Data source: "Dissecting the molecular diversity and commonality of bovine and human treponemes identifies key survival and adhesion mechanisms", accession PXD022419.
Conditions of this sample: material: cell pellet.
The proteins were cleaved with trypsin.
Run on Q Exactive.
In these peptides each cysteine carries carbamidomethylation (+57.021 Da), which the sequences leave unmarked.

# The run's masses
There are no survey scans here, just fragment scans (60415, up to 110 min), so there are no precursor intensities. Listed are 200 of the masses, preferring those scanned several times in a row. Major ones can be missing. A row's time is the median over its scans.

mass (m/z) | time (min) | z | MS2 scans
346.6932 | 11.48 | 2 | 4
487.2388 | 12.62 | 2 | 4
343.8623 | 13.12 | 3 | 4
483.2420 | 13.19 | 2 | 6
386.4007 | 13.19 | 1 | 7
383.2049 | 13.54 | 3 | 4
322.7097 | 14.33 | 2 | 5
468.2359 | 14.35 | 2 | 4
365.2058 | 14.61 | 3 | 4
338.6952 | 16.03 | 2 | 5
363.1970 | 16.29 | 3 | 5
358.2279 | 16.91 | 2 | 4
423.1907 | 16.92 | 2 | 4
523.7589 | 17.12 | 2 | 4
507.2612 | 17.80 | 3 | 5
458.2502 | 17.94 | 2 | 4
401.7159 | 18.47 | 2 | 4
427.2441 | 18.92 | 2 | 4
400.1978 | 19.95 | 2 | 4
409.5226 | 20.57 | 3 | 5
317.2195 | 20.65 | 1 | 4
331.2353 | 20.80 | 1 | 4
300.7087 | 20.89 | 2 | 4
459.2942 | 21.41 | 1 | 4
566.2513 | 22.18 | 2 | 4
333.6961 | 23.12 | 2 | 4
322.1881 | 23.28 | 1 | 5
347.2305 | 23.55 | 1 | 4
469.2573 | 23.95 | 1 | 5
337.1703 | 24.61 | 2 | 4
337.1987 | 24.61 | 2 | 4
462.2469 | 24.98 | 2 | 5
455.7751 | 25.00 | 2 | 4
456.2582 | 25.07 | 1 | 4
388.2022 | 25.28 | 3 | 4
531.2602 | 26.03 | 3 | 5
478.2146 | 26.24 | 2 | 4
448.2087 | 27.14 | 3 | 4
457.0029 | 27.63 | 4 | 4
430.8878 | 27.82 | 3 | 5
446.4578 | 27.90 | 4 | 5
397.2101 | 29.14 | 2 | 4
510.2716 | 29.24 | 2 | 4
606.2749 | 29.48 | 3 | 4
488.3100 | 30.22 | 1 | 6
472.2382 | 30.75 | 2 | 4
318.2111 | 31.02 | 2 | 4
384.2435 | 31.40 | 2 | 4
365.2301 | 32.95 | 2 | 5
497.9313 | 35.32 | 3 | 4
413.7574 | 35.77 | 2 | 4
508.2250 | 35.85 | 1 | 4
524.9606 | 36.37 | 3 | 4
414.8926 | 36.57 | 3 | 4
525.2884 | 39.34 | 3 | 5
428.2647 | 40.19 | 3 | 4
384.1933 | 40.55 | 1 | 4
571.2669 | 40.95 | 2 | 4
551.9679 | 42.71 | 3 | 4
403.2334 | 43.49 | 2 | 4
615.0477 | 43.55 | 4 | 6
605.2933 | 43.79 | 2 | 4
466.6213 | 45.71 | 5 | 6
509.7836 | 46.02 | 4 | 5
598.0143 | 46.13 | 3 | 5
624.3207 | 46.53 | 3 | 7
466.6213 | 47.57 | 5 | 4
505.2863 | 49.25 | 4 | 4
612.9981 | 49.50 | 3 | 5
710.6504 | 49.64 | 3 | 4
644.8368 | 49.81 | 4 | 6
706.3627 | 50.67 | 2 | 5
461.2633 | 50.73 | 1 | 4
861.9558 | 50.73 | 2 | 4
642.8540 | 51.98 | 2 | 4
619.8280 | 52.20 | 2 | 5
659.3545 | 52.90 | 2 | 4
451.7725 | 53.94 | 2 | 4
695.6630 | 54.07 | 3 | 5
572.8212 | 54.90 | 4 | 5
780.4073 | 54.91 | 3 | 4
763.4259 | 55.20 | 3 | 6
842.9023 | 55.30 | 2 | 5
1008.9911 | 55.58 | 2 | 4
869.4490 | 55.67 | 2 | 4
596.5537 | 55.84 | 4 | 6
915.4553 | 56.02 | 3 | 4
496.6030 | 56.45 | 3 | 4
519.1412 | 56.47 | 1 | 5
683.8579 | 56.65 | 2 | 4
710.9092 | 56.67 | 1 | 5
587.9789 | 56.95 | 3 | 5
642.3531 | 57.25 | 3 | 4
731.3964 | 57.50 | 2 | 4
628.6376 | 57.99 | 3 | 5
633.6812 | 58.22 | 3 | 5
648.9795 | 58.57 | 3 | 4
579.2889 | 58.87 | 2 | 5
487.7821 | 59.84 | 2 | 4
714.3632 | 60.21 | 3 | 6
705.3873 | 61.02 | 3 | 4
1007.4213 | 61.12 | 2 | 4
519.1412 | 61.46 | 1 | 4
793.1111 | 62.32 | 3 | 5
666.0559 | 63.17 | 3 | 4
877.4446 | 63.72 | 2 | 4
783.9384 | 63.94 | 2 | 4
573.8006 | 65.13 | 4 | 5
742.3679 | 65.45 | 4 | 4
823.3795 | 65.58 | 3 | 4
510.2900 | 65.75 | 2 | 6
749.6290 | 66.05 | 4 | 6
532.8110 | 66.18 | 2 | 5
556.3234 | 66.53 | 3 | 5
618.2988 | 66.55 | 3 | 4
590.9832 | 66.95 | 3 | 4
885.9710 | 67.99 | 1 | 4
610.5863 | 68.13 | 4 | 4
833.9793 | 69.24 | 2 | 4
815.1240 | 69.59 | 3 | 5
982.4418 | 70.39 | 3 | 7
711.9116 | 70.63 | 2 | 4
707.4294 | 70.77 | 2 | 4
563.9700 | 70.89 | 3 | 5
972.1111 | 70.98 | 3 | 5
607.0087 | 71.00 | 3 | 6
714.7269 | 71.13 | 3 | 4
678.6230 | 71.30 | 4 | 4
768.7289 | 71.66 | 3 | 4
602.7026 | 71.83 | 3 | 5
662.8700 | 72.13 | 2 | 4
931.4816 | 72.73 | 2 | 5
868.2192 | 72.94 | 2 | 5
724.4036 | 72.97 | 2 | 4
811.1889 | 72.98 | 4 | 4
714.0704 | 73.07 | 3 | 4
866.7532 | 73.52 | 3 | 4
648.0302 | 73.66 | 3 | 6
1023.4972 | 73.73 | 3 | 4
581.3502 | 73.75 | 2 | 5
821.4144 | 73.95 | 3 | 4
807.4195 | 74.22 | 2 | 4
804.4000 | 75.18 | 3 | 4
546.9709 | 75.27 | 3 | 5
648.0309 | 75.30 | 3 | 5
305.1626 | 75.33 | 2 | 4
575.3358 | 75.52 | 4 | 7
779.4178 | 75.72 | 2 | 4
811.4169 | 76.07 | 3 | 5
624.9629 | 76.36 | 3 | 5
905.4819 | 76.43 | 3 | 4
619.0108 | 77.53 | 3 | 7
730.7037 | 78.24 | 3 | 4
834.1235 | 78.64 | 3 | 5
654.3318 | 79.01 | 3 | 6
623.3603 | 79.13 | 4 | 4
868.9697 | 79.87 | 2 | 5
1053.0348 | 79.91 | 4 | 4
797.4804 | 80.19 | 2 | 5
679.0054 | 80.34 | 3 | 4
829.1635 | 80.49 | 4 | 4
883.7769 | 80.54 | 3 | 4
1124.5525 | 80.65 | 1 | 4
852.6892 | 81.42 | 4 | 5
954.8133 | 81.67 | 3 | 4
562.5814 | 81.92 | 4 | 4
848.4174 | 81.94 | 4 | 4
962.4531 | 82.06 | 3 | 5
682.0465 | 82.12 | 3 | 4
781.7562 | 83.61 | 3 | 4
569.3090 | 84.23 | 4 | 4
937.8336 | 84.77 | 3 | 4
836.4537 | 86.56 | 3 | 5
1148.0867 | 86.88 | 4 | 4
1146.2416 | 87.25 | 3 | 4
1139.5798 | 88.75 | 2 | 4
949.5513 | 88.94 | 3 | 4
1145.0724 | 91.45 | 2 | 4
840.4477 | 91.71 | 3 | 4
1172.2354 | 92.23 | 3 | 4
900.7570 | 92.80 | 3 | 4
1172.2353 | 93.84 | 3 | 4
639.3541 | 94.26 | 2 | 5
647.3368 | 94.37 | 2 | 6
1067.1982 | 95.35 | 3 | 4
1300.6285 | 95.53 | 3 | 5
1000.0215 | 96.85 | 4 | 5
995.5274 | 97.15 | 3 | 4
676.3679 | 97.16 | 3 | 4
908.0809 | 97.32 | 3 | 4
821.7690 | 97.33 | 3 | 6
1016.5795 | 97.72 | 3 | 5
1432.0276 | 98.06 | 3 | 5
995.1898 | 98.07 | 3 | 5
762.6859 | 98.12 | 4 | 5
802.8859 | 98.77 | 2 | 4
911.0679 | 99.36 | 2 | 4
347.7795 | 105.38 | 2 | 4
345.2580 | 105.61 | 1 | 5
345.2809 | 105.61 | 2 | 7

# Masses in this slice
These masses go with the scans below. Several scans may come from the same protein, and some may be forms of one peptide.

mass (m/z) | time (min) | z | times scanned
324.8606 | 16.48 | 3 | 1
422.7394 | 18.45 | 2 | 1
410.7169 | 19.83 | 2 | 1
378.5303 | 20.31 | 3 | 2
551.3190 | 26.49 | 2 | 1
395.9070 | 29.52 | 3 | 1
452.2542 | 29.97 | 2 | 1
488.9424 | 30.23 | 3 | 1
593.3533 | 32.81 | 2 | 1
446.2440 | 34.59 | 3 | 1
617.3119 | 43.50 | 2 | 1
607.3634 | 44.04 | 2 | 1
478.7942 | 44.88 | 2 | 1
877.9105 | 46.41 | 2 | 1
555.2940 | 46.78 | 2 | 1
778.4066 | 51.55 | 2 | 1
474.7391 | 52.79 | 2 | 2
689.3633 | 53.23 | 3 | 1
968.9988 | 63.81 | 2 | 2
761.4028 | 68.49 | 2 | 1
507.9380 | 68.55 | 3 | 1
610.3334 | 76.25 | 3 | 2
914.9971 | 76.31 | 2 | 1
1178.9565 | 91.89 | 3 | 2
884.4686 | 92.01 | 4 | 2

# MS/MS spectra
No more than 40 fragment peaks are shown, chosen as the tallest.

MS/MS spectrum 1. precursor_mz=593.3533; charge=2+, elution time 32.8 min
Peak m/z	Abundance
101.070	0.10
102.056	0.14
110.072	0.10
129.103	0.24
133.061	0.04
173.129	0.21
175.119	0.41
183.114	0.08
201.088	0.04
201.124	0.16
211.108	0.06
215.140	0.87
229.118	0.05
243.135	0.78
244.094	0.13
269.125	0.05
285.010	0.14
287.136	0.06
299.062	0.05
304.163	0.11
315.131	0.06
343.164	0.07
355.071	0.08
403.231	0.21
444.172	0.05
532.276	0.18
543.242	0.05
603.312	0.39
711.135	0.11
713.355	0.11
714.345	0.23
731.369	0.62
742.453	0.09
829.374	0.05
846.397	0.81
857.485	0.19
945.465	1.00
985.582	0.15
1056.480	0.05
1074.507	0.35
Fragment ions: {"175.12": "y1 +R", "742.45": "y6", "857.49": "y7 +D", "985.58": "y8 +K", "201.12": "b2 +TV", "183.11": "b2-H2O", "173.13": "a2", "101.07": "immonium Q"}
Top candidate: TVKDINQLVR
Estimated confidence: 0.90
Other contenders: nothing close

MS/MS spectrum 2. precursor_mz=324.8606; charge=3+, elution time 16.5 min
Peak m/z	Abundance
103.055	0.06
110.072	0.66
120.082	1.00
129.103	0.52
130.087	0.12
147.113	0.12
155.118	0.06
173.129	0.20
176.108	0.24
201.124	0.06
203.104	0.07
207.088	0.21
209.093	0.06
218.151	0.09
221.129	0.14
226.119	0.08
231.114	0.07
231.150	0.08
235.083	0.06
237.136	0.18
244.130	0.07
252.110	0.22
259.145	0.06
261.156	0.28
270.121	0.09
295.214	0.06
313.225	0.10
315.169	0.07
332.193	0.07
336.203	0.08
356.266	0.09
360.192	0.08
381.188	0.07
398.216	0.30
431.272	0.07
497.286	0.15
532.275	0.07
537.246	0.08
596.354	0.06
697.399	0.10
Fragment ions: {"147.11": "y1 +K", "261.16": "y2 +N", "398.22": "y3 +H", "497.29": "y4 +V", "596.35": "y5 +V", "697.40": "y6 +T", "129.10": "y1-H2O", "130.09": "y1-NH3", "244.13": "y2-NH3", "381.19": "y3-NH3", "259.15": "b2-NH3", "360.19": "b3-NH3", "173.13": "int. TV-CO", "201.12": "int. TV", "237.14": "int. VH", "252.11": "int. HN", "336.20": "int. VVH", "110.07": "immonium H", "120.08": "immonium F"}
Top candidate: KFTVVHNK
Estimated confidence: 0.99
Other contenders: nothing close

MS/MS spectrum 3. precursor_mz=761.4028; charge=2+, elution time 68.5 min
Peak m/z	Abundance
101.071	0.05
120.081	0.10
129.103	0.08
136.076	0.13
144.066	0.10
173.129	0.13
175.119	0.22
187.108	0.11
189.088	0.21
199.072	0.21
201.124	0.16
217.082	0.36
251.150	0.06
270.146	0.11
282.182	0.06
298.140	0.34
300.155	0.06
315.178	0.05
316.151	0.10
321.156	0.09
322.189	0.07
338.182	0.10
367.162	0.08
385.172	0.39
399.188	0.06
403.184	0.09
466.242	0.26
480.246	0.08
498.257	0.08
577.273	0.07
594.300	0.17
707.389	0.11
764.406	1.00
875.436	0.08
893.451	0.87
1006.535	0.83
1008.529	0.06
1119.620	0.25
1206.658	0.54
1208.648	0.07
Fragment ions: {"175.12": "y1 +R", "338.18": "y2 +Y", "466.24": "y4 +GA", "594.30": "y5 +Q", "707.39": "y6 +L", "764.41": "y7 +G", "893.45": "y8 +E", "1006.54": "y9 +L", "1119.62": "y10 +L", "1206.66": "y11 +S", "217.08": "b2 +DT", "316.15": "b3 +V", "403.18": "b4 +S", "321.16": "y2-NH3", "577.27": "y5-NH3", "875.44": "y8-H2O", "199.07": "b2-H2O", "298.14": "b3-H2O", "385.17": "b4-H2O", "498.26": "b5-H2O", "189.09": "a2", "173.13": "int. TV-CO", "187.11": "int. VS", "201.12": "int. TV", "300.16": "int. LEG", "101.07": "immonium Q", "136.08": "immonium Y"}
Top candidate: DTVSLLEGLQGAYR
Estimated confidence: 0.99
Other contenders: nothing close

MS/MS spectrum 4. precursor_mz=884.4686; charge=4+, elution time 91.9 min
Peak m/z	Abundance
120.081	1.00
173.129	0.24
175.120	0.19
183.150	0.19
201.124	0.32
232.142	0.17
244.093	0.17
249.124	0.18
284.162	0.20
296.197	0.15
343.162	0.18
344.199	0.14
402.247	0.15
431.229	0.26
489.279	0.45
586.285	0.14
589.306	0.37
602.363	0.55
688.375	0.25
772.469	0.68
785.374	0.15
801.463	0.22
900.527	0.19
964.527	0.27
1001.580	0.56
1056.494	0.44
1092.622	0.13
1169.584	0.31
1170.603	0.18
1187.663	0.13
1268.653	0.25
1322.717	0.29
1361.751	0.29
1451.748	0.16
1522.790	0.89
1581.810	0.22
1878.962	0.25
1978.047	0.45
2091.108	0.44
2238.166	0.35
Fragment ions: {"175.12": "y1 +R", "232.14": "y2 +G", "402.25": "y4 +AV", "489.28": "y5 +S", "602.36": "y6 +I", "772.47": "y8 +GI", "900.53": "y9 +Q", "1001.58": "y10 +T", "1187.66": "y12 +SV", "1361.75": "y14 +SS", "1581.81": "y16 +GY", "586.29": "b6", "785.37": "b8 +AQ", "1056.49": "b11 +VGD", "1169.58": "b12 +I", "1268.65": "b13 +V", "431.23": "int. PLGY", "120.08": "immonium F"}
Top candidate: LGNSDVAQVGDIVFAIGSPLGYSSSVTQGIISAVGR
Estimated confidence: 0.90
Other contenders: nothing close
Another precursor seems to contribute: ISLTFIVDQIAETEKYLVSNNVR, 3+, precursor 884.82. Ions: b2 201.12, y5 589.31, y6 688.38, y7 801.46, y8 964.53, y9 1092.62, y11 1322.72, y12 1451.75, y13 1522.79, y16 1878.96, y18 2091.11

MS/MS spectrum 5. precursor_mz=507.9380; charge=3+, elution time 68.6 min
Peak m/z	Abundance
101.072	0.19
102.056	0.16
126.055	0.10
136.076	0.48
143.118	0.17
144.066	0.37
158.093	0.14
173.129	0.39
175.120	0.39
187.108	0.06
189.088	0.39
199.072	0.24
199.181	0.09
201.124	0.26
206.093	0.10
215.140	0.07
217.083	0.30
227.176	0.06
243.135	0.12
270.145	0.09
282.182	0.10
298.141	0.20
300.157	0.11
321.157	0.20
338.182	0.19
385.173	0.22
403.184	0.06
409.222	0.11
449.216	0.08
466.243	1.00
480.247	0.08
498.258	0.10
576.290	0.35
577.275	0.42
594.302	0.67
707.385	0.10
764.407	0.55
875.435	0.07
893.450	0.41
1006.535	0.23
Same neutral mass as scan 3, in a different charge state and at about the same time. The peaks in common include that scan's y1, y2, y4, y5, y6, y7, y8 and y9.
Fragment ions: {"175.12": "y1 +R", "338.18": "y2 +Y", "409.22": "y3 +A", "466.24": "y4 +G", "594.30": "y5 +Q", "707.39": "y6 +L", "764.41": "y7 +G", "893.45": "y8 +E", "1006.54": "y9 +L", "217.08": "b2 +DT", "403.18": "b4 +VS", "158.09": "y1-NH3", "321.16": "y2-NH3", "449.22": "y4-NH3", "577.28": "y5-NH3", "875.44": "y8-H2O", "199.07": "b2-H2O", "298.14": "b3-H2O", "385.17": "b4-H2O", "498.26": "b5-H2O", "189.09": "a2", "173.13": "int. TV-CO", "187.11": "int. VS", "199.18": "int. LL-CO", "201.12": "int. TV", "215.14": "int. LE-CO", "227.18": "int. LL", "243.14": "int. LE", "300.16": "int. LEG", "101.07": "immonium Q", "102.06": "immonium E", "136.08": "immonium Y"}
Top candidate: DTVSLLEGLQGAYR
Estimated confidence: 0.99
Other contenders: nothing close

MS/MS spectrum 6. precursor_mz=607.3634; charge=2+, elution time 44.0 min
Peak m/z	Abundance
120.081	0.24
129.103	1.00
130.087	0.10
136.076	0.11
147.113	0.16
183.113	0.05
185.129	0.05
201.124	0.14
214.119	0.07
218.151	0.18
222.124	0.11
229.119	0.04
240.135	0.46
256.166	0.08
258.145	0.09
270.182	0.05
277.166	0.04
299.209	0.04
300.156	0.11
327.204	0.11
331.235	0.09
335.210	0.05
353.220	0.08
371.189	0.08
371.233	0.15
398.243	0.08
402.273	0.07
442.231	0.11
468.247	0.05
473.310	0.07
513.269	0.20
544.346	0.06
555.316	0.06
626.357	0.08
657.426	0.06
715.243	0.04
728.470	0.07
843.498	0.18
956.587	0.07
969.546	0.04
Fragment ions: {"147.11": "y1 +K", "218.15": "y2 +A", "331.24": "y3 +I", "402.27": "y4 +A", "473.31": "y5 +A", "544.35": "y6 +A", "657.43": "y7 +L", "728.47": "y8 +A", "843.50": "y9 +D", "956.59": "y10 +I", "258.15": "b2 +EK", "371.23": "b3 +I", "129.10": "y1-H2O", "130.09": "y1-NH3", "201.12": "y2-NH3", "240.14": "b2-H2O", "353.22": "b3-H2O", "468.25": "b4-H2O", "185.13": "int. AL", "214.12": "int. AAA", "229.12": "int. ID", "256.17": "int. ALA", "300.16": "int. IDA", "327.20": "int. ALAA"}
Top candidate: EKIDALAAAIAK
Estimated confidence: 0.99
Other contenders: nothing close

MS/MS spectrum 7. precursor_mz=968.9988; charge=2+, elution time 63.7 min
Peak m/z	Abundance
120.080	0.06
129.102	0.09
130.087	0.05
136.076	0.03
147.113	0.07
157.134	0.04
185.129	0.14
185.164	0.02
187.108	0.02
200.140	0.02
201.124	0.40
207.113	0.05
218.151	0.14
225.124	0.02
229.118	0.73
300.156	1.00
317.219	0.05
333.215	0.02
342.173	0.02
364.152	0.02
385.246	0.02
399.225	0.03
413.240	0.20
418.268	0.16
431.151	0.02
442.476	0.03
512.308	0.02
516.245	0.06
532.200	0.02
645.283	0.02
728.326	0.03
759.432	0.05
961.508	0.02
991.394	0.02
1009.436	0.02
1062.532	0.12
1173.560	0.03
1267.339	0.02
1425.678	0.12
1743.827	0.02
Fragment ions: {"147.11": "y1 +K", "218.15": "y2 +A", "317.22": "y3 +V", "418.27": "y4 +T", "759.43": "y7 +NNI", "961.51": "y9 +SD", "1062.53": "y10 +T", "1425.68": "y13 +SFE", "229.12": "b2 +DI", "300.16": "b3 +A", "413.24": "b4 +L", "512.31": "b5 +V", "129.10": "y1-H2O", "130.09": "y1-NH3", "200.14": "y2-H2O", "1173.56": "y11-H2O", "201.12": "a2", "385.25": "a4", "157.13": "int. IA-CO", "185.13": "int. IA", "187.11": "int. VS", "364.15": "int. SFE", "431.15": "int. SDNN", "120.08": "immonium F"}
Top candidate: DIALVSFETSDNNITVAK
Estimated confidence: 0.99
Other contenders: nothing close

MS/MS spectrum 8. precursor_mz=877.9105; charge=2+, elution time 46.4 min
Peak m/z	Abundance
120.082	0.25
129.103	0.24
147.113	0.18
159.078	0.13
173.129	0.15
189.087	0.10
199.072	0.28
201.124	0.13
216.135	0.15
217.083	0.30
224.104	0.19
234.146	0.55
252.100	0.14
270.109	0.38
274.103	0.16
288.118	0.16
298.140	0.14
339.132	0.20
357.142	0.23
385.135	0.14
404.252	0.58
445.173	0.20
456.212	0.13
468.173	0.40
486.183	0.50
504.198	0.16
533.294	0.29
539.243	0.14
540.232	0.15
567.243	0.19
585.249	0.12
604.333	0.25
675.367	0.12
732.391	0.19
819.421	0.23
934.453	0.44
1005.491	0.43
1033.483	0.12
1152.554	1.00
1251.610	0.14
Fragment ions: {"147.11": "y1 +K", "234.15": "y2 +S", "404.25": "y4 +GI", "533.29": "y5 +E", "604.33": "y6 +A", "675.37": "y7 +A", "732.39": "y8 +G", "819.42": "y9 +S", "934.45": "y10 +D", "1005.49": "y11 +A", "1152.55": "y12 +F", "1251.61": "y13 +V", "217.08": "b2 +ES", "288.12": "b3 +A", "504.20": "b5 +DT", "129.10": "y1-H2O", "216.14": "y2-H2O", "199.07": "b2-H2O", "270.11": "b3-H2O", "385.14": "b4-H2O", "486.18": "b5-H2O", "585.25": "b6-H2O", "189.09": "a2", "159.08": "int. SA", "173.13": "int. TV-CO", "201.12": "int. TV", "274.10": "int. SAD", "120.08": "immonium F"}
Top candidate: ESADTVFADSGAAEGISK
Estimated confidence: 0.99
Other contenders: nothing close

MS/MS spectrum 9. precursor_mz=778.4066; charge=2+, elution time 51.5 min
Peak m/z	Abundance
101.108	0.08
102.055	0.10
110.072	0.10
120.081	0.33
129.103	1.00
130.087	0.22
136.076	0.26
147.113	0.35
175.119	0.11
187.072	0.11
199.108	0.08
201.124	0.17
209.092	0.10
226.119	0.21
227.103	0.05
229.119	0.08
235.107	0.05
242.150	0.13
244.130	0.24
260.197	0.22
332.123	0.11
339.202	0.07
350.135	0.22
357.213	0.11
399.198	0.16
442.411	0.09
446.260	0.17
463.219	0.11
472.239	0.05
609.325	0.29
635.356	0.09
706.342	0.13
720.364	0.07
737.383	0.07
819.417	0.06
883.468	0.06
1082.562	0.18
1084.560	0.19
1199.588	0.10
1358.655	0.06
Fragment ions: {"147.11": "y1 +K", "260.20": "y2 +I", "446.26": "y4 +GE", "609.33": "y5 +Y", "737.38": "y6 +Q", "1084.56": "y9 +SFI", "1199.59": "y10 +D", "244.13": "b2 +KD", "357.21": "b3 +I", "472.24": "b4 +D", "706.34": "b6 +SF", "819.42": "b7 +I", "129.10": "y1-H2O", "130.09": "y1-NH3", "720.36": "y6-NH3", "226.12": "b2-H2O", "227.10": "b2-NH3", "339.20": "b3-H2O", "101.11": "a1", "187.07": "int. GE", "201.12": "int. DI-CO", "229.12": "int. DI", "235.11": "int. SF", "242.15": "int. IQ", "332.12": "int. DSF-H2O", "350.14": "int. DSF", "463.22": "int. IDSF", "102.06": "immonium E", "120.08": "immonium F", "136.08": "immonium Y"}
Top candidate: KDIDSFIQYGEIK
Estimated confidence: 0.99
Other contenders: nothing close

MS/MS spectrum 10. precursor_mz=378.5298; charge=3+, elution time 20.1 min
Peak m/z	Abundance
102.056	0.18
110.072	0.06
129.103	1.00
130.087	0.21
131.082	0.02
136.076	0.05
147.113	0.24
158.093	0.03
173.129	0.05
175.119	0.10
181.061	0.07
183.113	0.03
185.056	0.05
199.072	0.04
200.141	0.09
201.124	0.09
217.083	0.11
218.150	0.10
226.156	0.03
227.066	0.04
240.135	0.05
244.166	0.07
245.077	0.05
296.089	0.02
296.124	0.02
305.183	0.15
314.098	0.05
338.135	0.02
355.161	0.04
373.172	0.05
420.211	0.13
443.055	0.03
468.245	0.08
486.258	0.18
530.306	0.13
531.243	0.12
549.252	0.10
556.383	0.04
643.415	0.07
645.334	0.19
Fragment ions: {"147.11": "y1 +K", "218.15": "y2 +A", "305.18": "y3 +S", "420.21": "y4 +D", "549.25": "y5 +E", "245.08": "b2 +DE", "373.17": "b3 +K", "486.26": "b4 +I", "129.10": "y1-H2O", "130.09": "y1-NH3", "200.14": "y2-H2O", "201.12": "y2-NH3", "531.24": "y5-H2O", "227.07": "b2-H2O", "355.16": "b3-H2O", "468.25": "b4-H2O", "217.08": "a2", "102.06": "immonium E"}
Top candidate: DEKIVEDSAK
Estimated confidence: 0.99
Other contenders: nothing close

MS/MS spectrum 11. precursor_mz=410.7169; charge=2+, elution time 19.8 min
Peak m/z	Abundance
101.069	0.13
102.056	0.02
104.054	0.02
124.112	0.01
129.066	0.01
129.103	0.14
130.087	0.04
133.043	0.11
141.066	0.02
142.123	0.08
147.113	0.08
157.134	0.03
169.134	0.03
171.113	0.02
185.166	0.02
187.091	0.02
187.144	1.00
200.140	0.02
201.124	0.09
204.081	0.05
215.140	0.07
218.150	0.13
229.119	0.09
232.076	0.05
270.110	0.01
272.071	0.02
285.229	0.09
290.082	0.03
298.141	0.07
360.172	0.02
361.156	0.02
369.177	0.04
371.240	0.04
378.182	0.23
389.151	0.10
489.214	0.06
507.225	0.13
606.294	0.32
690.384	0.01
Fragment ions: {"147.11": "y1 +K", "218.15": "y2 +A", "378.18": "y3 +C", "507.23": "y4 +E", "606.29": "y5 +V", "215.14": "b2 +TI", "129.10": "y1-H2O", "130.09": "y1-NH3", "200.14": "y2-H2O", "201.12": "y2-NH3", "360.17": "y3-H2O", "361.16": "y3-NH3", "489.21": "y4-H2O", "187.14": "a2", "204.08": "int. CA-CO", "229.12": "int. VE", "232.08": "int. CA", "272.07": "int. EC-H2O", "290.08": "int. EC", "389.15": "int. VEC", "102.06": "immonium E", "133.04": "immonium C(cam)"}
Top candidate: TIVECAK
Estimated confidence: 0.99
Other contenders: nothing close

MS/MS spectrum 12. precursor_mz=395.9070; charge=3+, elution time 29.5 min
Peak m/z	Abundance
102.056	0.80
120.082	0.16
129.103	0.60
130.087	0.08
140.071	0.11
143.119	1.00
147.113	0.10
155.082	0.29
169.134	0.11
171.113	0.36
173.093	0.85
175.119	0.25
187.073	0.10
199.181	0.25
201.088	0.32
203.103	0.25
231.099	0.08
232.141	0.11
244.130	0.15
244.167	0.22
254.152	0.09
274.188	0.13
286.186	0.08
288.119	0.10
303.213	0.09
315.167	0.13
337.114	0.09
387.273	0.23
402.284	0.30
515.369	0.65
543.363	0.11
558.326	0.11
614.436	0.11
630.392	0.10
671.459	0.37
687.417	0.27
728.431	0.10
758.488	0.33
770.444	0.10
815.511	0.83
Fragment ions: {"147.11": "y1 +K", "303.21": "y2 +R", "402.28": "y3 +V", "515.37": "y4 +I", "614.44": "y5 +V", "671.46": "y6 +G", "758.49": "y7 +S", "815.51": "y8 +G", "201.09": "b2 +AE", "129.10": "y1-H2O", "130.09": "y1-NH3", "286.19": "y2-NH3", "173.09": "a2", "244.13": "int. SGV", "315.17": "int. GLGS", "102.06": "immonium E"}
Top candidate: AEGLGSGVIVRK
Estimated confidence: 0.90
Other contenders: nothing close

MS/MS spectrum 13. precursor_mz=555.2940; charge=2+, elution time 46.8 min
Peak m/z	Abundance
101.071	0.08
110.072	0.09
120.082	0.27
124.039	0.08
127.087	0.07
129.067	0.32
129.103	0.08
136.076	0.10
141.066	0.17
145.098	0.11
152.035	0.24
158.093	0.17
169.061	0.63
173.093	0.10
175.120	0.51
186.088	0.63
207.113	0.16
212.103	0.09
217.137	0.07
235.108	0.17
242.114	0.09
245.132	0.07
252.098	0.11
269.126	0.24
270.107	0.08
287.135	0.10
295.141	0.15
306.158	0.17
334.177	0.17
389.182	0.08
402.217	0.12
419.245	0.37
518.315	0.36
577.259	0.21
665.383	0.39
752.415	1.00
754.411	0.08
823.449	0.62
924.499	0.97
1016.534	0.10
Fragment ions: {"175.12": "y1 +R", "306.16": "y2 +M", "419.25": "y3 +L", "518.32": "y4 +V", "665.38": "y5 +F", "752.42": "y6 +S", "823.45": "y7 +A", "924.50": "y8 +T", "186.09": "b2 +GQ", "287.14": "b3 +T", "402.22": "y3-NH3", "169.06": "b2-NH3", "269.13": "b3-H2O", "270.11": "b3-NH3", "158.09": "a2", "145.10": "int. TA-CO", "173.09": "int. TA", "207.11": "int. SF-CO", "217.14": "int. LM-CO", "235.11": "int. SF", "245.13": "int. LM", "334.18": "int. SFV", "101.07": "immonium Q", "120.08": "immonium F"}
Top candidate: GQTASFVLMR
Estimated confidence: 0.99
Other contenders: nothing close

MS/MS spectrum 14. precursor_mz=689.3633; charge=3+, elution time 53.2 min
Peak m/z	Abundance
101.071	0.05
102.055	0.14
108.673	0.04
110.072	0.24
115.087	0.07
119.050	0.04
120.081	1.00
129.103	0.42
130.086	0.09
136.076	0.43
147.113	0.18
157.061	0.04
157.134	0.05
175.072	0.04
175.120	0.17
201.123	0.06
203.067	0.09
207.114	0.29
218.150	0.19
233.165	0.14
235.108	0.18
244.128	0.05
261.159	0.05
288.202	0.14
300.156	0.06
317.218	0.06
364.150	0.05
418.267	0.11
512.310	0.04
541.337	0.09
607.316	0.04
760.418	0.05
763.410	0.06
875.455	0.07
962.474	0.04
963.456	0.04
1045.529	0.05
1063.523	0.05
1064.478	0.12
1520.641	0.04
Fragment ions: {"147.11": "y1 +K", "218.15": "y2 +A", "317.22": "y3 +V", "418.27": "y4 +T", "760.42": "y7 +N[Deamidated]NI", "875.46": "y8 +D", "962.47": "y9 +S", "1063.52": "y10 +T", "244.13": "b2 +KD", "541.34": "b5 +IAL", "129.10": "y1-H2O", "130.09": "y1-NH3", "201.12": "y2-NH3", "1045.53": "y10-H2O", "175.07": "int. SD-CO", "203.07": "int. SD", "207.11": "int. SF-CO", "235.11": "int. SF", "300.16": "int. DIA", "364.15": "int. SFE", "102.06": "immonium E", "120.08": "immonium F"}
Top candidate: KDIALVSFETSDN[Deamidated]NITVAK
Estimated confidence: 0.50
Other contenders: KDIALVSFETSDNN[Deamidated]ITVAK (confidence 0.50)
Same sequence; the site is what is uncertain.

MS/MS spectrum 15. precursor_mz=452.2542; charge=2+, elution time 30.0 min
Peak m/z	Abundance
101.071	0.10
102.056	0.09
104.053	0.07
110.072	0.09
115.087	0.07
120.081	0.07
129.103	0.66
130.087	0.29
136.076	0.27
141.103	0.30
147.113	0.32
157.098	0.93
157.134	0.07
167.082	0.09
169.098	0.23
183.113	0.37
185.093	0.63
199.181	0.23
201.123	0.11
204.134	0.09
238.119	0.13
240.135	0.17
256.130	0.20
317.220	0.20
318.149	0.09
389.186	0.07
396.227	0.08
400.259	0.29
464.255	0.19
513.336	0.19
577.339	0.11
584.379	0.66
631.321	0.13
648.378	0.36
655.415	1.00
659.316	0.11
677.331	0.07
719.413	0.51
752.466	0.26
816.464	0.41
Fragment ions: {"147.11": "y1 +K", "317.22": "y3 +GL", "464.26": "y4 +M[Oxidation]", "577.34": "y5 +I", "648.38": "y6 +A", "719.41": "y7 +A", "816.46": "y8 +P", "185.09": "b2 +SP", "256.13": "b3 +A", "129.10": "y1-H2O", "130.09": "y1-NH3", "400.26": "y4-CH4SO", "584.38": "y6-CH4SO", "655.42": "y7-CH4SO", "752.47": "y8-CH4SO", "167.08": "b2-H2O", "238.12": "b3-H2O", "157.10": "a2", "141.10": "int. PA-CO", "169.10": "int. PA", "240.14": "int. PAA", "318.15": "int. IM[Oxidation]G", "389.19": "int. AIM[Oxidation]G", "104.05": "immonium M"}
Top candidate: SPAAIM[Oxidation]GLK
Estimated confidence: 0.99
Other contenders: nothing close

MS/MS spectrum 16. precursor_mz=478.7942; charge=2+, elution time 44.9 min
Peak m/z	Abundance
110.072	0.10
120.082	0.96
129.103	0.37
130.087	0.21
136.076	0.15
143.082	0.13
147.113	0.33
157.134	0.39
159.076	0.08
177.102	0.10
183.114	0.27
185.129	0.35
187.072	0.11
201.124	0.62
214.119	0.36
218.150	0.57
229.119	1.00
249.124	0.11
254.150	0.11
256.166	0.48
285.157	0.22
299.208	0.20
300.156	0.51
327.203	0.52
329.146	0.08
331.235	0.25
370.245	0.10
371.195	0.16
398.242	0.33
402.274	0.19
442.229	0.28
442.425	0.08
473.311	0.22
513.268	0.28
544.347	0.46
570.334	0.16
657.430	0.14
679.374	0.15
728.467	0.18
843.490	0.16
Against scan 6, this peptide measures about 257.14 Da lighter. The peaks in common include scan 6's y2, y3, y4, y5, y6, y7, y8 and y9.
Fragment ions: {"147.11": "y1 +K", "218.15": "y2 +A", "331.24": "y3 +I", "402.27": "y4 +A", "473.31": "y5 +A", "544.35": "y6 +A", "657.43": "y7 +L", "728.47": "y8 +A", "843.49": "y9 +D", "229.12": "b2 +ID", "300.16": "b3 +A", "129.10": "y1-H2O", "130.09": "y1-NH3", "201.12": "a2", "143.08": "int. AA", "157.13": "int. AL-CO", "159.08": "int. DA-CO", "185.13": "int. AL", "187.07": "int. DA", "214.12": "int. AAA", "256.17": "int. ALA", "327.20": "int. ALAA", "371.20": "int. DALA"}
Top candidate: IDALAAAIAK
Estimated confidence: 0.99
Other contenders: nothing close

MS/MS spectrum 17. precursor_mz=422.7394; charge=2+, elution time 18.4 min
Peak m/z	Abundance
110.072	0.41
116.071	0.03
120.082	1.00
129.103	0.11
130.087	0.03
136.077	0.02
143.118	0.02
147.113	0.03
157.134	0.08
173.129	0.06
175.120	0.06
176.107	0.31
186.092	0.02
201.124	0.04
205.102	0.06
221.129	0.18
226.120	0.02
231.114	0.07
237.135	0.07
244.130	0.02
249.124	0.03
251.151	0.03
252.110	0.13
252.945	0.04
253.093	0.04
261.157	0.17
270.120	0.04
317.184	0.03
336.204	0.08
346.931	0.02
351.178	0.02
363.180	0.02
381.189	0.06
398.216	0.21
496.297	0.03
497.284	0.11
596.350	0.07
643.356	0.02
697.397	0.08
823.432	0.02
Relative to scan 2, this peptide measures about 128.10 Da lighter. The peaks in common include that scan's y1, y2, y3, y4, y5 and y6.
Fragment ions: {"147.11": "y1 +K", "261.16": "y2 +N", "398.22": "y3 +H", "497.28": "y4 +V", "596.35": "y5 +V", "697.40": "y6 +T", "249.12": "b2 +FT", "129.10": "y1-H2O", "130.09": "y1-NH3", "244.13": "y2-NH3", "381.19": "y3-NH3", "231.11": "b2-H2O", "221.13": "a2", "173.13": "int. TV-CO", "201.12": "int. TV", "237.14": "int. VH", "252.11": "int. HN", "336.20": "int. VVH", "351.18": "int. VHN", "110.07": "immonium H", "120.08": "immonium F"}
Top candidate: FTVVHNK
Estimated confidence: 0.99
Other contenders: nothing close

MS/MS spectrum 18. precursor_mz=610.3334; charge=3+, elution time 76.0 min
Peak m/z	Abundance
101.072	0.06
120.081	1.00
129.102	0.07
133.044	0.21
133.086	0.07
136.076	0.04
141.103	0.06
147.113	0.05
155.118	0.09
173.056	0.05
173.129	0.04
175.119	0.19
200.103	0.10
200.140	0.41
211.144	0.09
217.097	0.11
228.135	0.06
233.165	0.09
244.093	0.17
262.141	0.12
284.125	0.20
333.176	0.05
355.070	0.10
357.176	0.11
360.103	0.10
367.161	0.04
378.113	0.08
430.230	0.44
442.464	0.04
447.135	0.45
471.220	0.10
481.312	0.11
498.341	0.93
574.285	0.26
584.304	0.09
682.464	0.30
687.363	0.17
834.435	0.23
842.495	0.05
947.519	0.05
Fragment ions: {"147.11": "y1 +K", "262.14": "y2 +D", "333.18": "y3 +A", "430.23": "y4 +P", "574.29": "y6 +GS", "687.36": "y7 +L", "834.44": "y8 +F", "947.52": "y9 +I", "228.14": "b2 +NI", "471.22": "b5 +DGA", "584.30": "b6 +L", "129.10": "y1-H2O", "200.14": "a2", "173.06": "int. DG", "200.10": "int. AQ", "244.09": "int. DGA", "284.13": "int. PAD", "357.18": "int. IDGA", "101.07": "immonium Q", "120.08": "immonium F"}
Top candidate: NIDGALVAQIFLGSPADK
Estimated confidence: 0.99
Other contenders: nothing close

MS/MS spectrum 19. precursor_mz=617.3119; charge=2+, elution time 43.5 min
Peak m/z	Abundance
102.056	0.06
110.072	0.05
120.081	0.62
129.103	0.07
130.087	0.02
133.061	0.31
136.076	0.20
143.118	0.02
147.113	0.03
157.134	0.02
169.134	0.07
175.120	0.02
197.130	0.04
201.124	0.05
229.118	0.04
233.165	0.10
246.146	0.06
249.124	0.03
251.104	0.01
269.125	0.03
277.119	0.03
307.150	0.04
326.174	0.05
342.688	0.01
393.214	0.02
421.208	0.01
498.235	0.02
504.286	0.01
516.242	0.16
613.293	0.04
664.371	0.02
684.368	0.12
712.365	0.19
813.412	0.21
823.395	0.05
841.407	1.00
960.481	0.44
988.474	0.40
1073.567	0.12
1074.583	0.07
Fragment ions: {"133.06": "y1 +N", "246.15": "y2 +I", "393.21": "y3 +F", "516.24": "b4", "613.29": "b5 +P", "307.15": "b5 2+", "712.37": "b6 +V", "841.41": "b7 +E", "421.21": "b7 2+", "988.47": "b8 +F", "229.12": "y2-NH3", "269.13": "b2-NH3", "498.24": "b4-H2O", "823.40": "b7-H2O", "102.06": "a1", "684.37": "a6", "813.41": "a7", "960.48": "a8", "169.13": "int. PV-CO", "197.13": "int. PV", "249.12": "int. EF-CO", "277.12": "int. EF", "326.17": "int. EPV", "120.08": "immonium F"}
Top candidate: ERTEPVEFIN
Estimated confidence: 0.99
Other contenders: nothing close

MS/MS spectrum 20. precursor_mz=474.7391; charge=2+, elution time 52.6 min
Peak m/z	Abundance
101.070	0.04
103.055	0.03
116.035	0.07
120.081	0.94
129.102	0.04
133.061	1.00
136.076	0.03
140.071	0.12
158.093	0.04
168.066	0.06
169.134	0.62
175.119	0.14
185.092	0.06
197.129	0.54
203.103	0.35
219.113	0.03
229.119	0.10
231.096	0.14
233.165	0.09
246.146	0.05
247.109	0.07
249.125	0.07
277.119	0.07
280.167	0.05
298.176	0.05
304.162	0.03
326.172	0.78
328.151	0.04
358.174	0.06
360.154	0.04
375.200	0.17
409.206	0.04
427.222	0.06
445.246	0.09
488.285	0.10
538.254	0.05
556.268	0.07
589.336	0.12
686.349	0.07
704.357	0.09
Compared with scan 19, the neutral mass is about 285.15 Da lighter. Shared peaks include that scan's y1 and y2. Moved by the same mass: that scan's b4 to 231.10 (b2 here), b5 to 328.15 (b3 here), b6 to 427.22 (b4 here), b7 to 556.27 (b5 here).
Fragment ions: {"133.06": "y1 +N", "246.15": "y2 +I", "231.10": "b2 +TE", "328.15": "b3 +P", "427.22": "b4 +V", "556.27": "b5 +E", "116.04": "y1-NH3", "229.12": "y2-NH3", "409.21": "b4-H2O", "538.25": "b5-H2O", "203.10": "a2", "169.13": "int. PV-CO", "197.13": "int. PV", "249.13": "int. EF-CO", "277.12": "int. EF", "326.17": "int. EPV", "120.08": "immonium F"}
Top candidate: TEPVEFIN
Estimated confidence: 0.99
Other contenders: nothing close

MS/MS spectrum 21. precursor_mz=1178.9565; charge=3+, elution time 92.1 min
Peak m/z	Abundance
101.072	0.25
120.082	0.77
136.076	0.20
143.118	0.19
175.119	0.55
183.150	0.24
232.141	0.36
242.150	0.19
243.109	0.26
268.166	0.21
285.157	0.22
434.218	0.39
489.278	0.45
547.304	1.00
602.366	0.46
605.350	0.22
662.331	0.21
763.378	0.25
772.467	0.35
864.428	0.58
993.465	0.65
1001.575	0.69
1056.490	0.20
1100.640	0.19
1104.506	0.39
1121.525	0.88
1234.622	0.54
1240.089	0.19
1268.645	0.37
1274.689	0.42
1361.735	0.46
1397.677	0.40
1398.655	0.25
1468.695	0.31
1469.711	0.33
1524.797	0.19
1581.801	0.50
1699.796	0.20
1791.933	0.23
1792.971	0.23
Same neutral mass as scan 4, at another charge and at about the same time. The peaks in common include scan 4's y1, y2, y5, y6, y8, y10, y14 and y16.
Fragment ions: {"175.12": "y1 +R", "232.14": "y2 +G", "489.28": "y5 +SAV", "602.37": "y6 +I", "772.47": "y8 +GI", "1001.58": "y10 +TQ", "1100.64": "y11 +V", "1274.69": "y13 +SS", "1361.74": "y14 +S", "1524.80": "y15 +Y", "1581.80": "y16 +G", "1791.93": "y18 +PL", "285.16": "b3 +LGN", "1056.49": "b11", "1268.65": "b13 +IV", "1469.71": "b15-NH3", "143.12": "a2", "242.15": "int. AIG", "268.17": "int. PLG", "101.07": "immonium Q", "120.08": "immonium F", "136.08": "immonium Y"}
Top candidate: LGNSDVAQVGDIVFAIGSPLGYSSSVTQGIISAVGR
Estimated confidence: 0.90
Other contenders: nothing close

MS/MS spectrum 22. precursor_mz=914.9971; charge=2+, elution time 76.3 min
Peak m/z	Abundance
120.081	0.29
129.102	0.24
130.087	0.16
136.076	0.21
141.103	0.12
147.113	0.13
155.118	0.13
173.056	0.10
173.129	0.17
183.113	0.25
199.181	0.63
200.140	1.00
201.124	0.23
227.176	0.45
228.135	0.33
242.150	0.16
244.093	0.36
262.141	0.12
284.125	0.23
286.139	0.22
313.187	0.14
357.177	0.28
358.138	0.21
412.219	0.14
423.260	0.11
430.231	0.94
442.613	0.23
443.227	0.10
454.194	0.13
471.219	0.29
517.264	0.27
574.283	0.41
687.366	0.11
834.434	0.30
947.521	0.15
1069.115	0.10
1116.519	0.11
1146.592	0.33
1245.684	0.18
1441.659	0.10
The same neutral mass as scan 18, in a different charge state and at about the same time. Recurring here: scan 18's b5, y1, y2, y4, y6, y7, y8 and y9.
Fragment ions: {"147.11": "y1 +K", "262.14": "y2 +D", "430.23": "y4 +PA", "517.26": "y5 +S", "574.28": "y6 +G", "687.37": "y7 +L", "834.43": "y8 +F", "947.52": "y9 +I", "1245.68": "y12 +VAQ", "228.14": "b2 +NI", "471.22": "b5 +DGA", "129.10": "y1-H2O", "130.09": "y1-NH3", "412.22": "y4-H2O", "454.19": "b5-NH3", "200.14": "a2", "443.23": "a5", "173.06": "int. DG", "242.15": "int. QI", "244.09": "int. DGA", "284.13": "int. PAD", "286.14": "int. IDG", "313.19": "int. AQI", "357.18": "int. IDGA", "120.08": "immonium F"}
Top candidate: NIDGALVAQIFLGSPADK
Estimated confidence: 0.99
Other contenders: nothing close

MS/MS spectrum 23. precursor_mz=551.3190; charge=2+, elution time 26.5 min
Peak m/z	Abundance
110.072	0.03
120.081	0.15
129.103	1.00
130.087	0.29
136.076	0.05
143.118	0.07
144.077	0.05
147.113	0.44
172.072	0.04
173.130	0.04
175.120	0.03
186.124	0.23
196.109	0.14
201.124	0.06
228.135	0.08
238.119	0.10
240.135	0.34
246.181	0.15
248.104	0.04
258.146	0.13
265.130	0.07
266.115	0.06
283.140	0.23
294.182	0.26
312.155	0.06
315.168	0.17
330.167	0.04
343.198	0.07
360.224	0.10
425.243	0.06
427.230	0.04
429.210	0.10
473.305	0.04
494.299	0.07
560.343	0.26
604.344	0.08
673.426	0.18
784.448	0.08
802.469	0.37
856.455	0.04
Fragment ions: {"147.11": "y1 +K", "246.18": "y2 +V", "360.22": "y3 +N", "473.31": "y4 +L", "560.34": "y5 +S", "673.43": "y6 +L", "802.47": "y7 +E", "494.30": "y9 2+ +GK", "172.07": "b2 +NG", "429.21": "b4 +KE", "315.17": "b6 2+ +LS", "856.46": "b8 +LN", "129.10": "y1-H2O", "130.09": "y1-NH3", "343.20": "y3-NH3", "283.14": "b3-NH3", "144.08": "a2", "173.13": "int. LS-CO", "186.12": "int. GK", "201.12": "int. LS", "228.14": "int. LN", "240.14": "int. KE-H2O", "258.15": "int. KE", "312.16": "int. ELS-H2O", "330.17": "int. ELS"}
Top candidate: NGKELSLNVK
Estimated confidence: 0.99
Other contenders: nothing close

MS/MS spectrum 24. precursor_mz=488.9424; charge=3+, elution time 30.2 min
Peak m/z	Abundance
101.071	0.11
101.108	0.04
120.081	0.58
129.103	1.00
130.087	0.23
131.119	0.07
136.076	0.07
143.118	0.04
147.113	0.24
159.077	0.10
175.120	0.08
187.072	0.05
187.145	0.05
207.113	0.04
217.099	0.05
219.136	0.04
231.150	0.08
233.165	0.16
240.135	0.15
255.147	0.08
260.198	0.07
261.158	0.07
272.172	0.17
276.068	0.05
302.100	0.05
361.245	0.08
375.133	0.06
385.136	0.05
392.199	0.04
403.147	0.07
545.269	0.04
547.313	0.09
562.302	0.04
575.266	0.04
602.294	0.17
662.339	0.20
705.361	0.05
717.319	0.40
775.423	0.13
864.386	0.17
Fragment ions: {"147.11": "y1 +K", "260.20": "y2 +L", "361.25": "y3 +T", "547.31": "y5 +AD", "662.34": "y6 +D", "775.42": "y7 +I", "562.30": "b5", "129.10": "y1-H2O", "130.09": "y1-NH3", "545.27": "b5-NH3", "101.11": "a1", "302.10": "int. DAD", "403.15": "int. DADT", "101.07": "immonium Q", "120.08": "immonium F"}
Top candidate: KFSAQKIDADTLK
Estimated confidence: 0.99
Other contenders: nothing close

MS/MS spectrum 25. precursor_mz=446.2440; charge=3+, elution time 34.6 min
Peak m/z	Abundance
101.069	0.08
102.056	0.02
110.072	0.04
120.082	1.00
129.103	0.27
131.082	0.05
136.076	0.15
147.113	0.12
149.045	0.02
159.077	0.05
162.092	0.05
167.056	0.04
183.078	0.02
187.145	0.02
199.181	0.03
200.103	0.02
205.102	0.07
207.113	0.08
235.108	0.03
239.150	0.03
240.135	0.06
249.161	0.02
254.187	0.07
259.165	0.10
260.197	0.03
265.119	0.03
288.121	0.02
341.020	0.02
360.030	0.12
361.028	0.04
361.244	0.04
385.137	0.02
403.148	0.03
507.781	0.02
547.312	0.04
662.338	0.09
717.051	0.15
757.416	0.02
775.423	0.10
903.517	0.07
Relative to scan 24, the neutral mass is about 128.10 Da lighter. The peaks in common include that scan's y1, y2, y3, y5, y6 and y7.
Fragment ions: {"147.11": "y1 +K", "260.20": "y2 +L", "361.24": "y3 +T", "547.31": "y5 +AD", "662.34": "y6 +D", "775.42": "y7 +I", "903.52": "y8 +K", "235.11": "b2 +FS", "129.10": "y1-H2O", "757.42": "y7-H2O", "507.78": "y9-NH3 2+", "207.11": "a2", "131.08": "int. SA-CO", "159.08": "int. SA", "200.10": "int. AQ", "288.12": "int. ADT", "403.15": "int. DADT", "120.08": "immonium F"}
Top candidate: FSAQKIDADTLK
Estimated confidence: 0.99
Other contenders: nothing close

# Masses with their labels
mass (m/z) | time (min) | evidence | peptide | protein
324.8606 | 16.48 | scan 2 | KFTVVHNK | Nitroreductase family protein (A0A0B7GP72)
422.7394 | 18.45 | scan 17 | FTVVHNK | Nitroreductase family protein (A0A0B7GP72)
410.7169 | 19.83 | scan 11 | TIVECAK | Nitroreductase family protein (A0A0B7GP72)
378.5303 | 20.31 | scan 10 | DEKIVEDSAK | Do family serine endopeptidase (A0A0B7GXS8)
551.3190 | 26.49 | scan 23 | NGKELSLNVK | Do family serine endopeptidase (A0A0B7GXS8)
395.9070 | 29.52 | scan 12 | AEGLGSGVIVRK | Do family serine endopeptidase (A0A0B7GXS8)
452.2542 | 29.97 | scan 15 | SPAAIM[Oxidation]GLK | Do family serine endopeptidase (A0A0B7GXS8)
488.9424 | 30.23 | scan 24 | KFSAQKIDADTLK | Nitroreductase family protein (A0A0B7GP72)
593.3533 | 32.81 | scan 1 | TVKDINQLVR | Do family serine endopeptidase (A0A0B7GXS8)
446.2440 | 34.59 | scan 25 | FSAQKIDADTLK | Nitroreductase family protein (A0A0B7GP72)
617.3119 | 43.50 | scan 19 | ERTEPVEFIN | Nitroreductase family protein (A0A0B7GP72)
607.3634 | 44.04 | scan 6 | EKIDALAAAIAK | Nitroreductase family protein (A0A0B7GP72)
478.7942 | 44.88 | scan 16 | IDALAAAIAK | Nitroreductase family protein (A0A0B7GP72)
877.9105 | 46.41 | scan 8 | ESADTVFADSGAAEGISK | Do family serine endopeptidase (A0A0B7GXS8)
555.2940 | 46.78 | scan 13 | GQTASFVLMR | Do family serine endopeptidase (A0A0B7GXS8)
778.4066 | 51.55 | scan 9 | KDIDSFIQYGEIK | Do family serine endopeptidase (A0A0B7GXS8)
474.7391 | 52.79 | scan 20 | TEPVEFIN | Nitroreductase family protein (A0A0B7GP72)
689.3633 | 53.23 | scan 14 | KDIALVSFETSDN[Deamidated]NITVAK (site uncertain) | Do family serine endopeptidase (A0A0B7GXS8)
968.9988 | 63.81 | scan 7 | DIALVSFETSDNNITVAK | Do family serine endopeptidase (A0A0B7GXS8)
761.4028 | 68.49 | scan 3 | DTVSLLEGLQGAYR | Do family serine endopeptidase (A0A0B7GXS8)
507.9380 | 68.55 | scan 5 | DTVSLLEGLQGAYR | Do family serine endopeptidase (A0A0B7GXS8)
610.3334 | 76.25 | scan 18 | NIDGALVAQIFLGSPADK | Do family serine endopeptidase (A0A0B7GXS8)
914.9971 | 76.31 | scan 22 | NIDGALVAQIFLGSPADK | Do family serine endopeptidase (A0A0B7GXS8)
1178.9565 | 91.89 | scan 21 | LGNSDVAQVGDIVFAIGSPLGYSSSVTQGIISAVGR | Do family serine endopeptidase (A0A0B7GXS8)
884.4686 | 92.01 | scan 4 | LGNSDVAQVGDIVFAIGSPLGYSSSVTQGIISAVGR | Do family serine endopeptidase (A0A0B7GXS8)

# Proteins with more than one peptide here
- Scans 1, 3, 4, 5, 7, 8, 9, 10, 12, 13, 14, 15, 18, 21, 22 and 23: 13 peptides of Do family serine endopeptidase (FUT82_02860, A0A0B7GXS8, Treponema phagedenis). These scans cover residues 34-65, 120-131, 172-226, 288-300, 324-341, 357-366, 374-393, 398-407 and 443-451 of its 501 residues.
- Scans 2, 6, 11, 16, 17, 19, 20, 24 and 25: 9 peptides of Nitroreductase family protein (FUT82_07245, A0A0B7GP72, Treponema phagedenis). These scans cover residues 16-35, 47-66 and 162-171 of its 171 residues.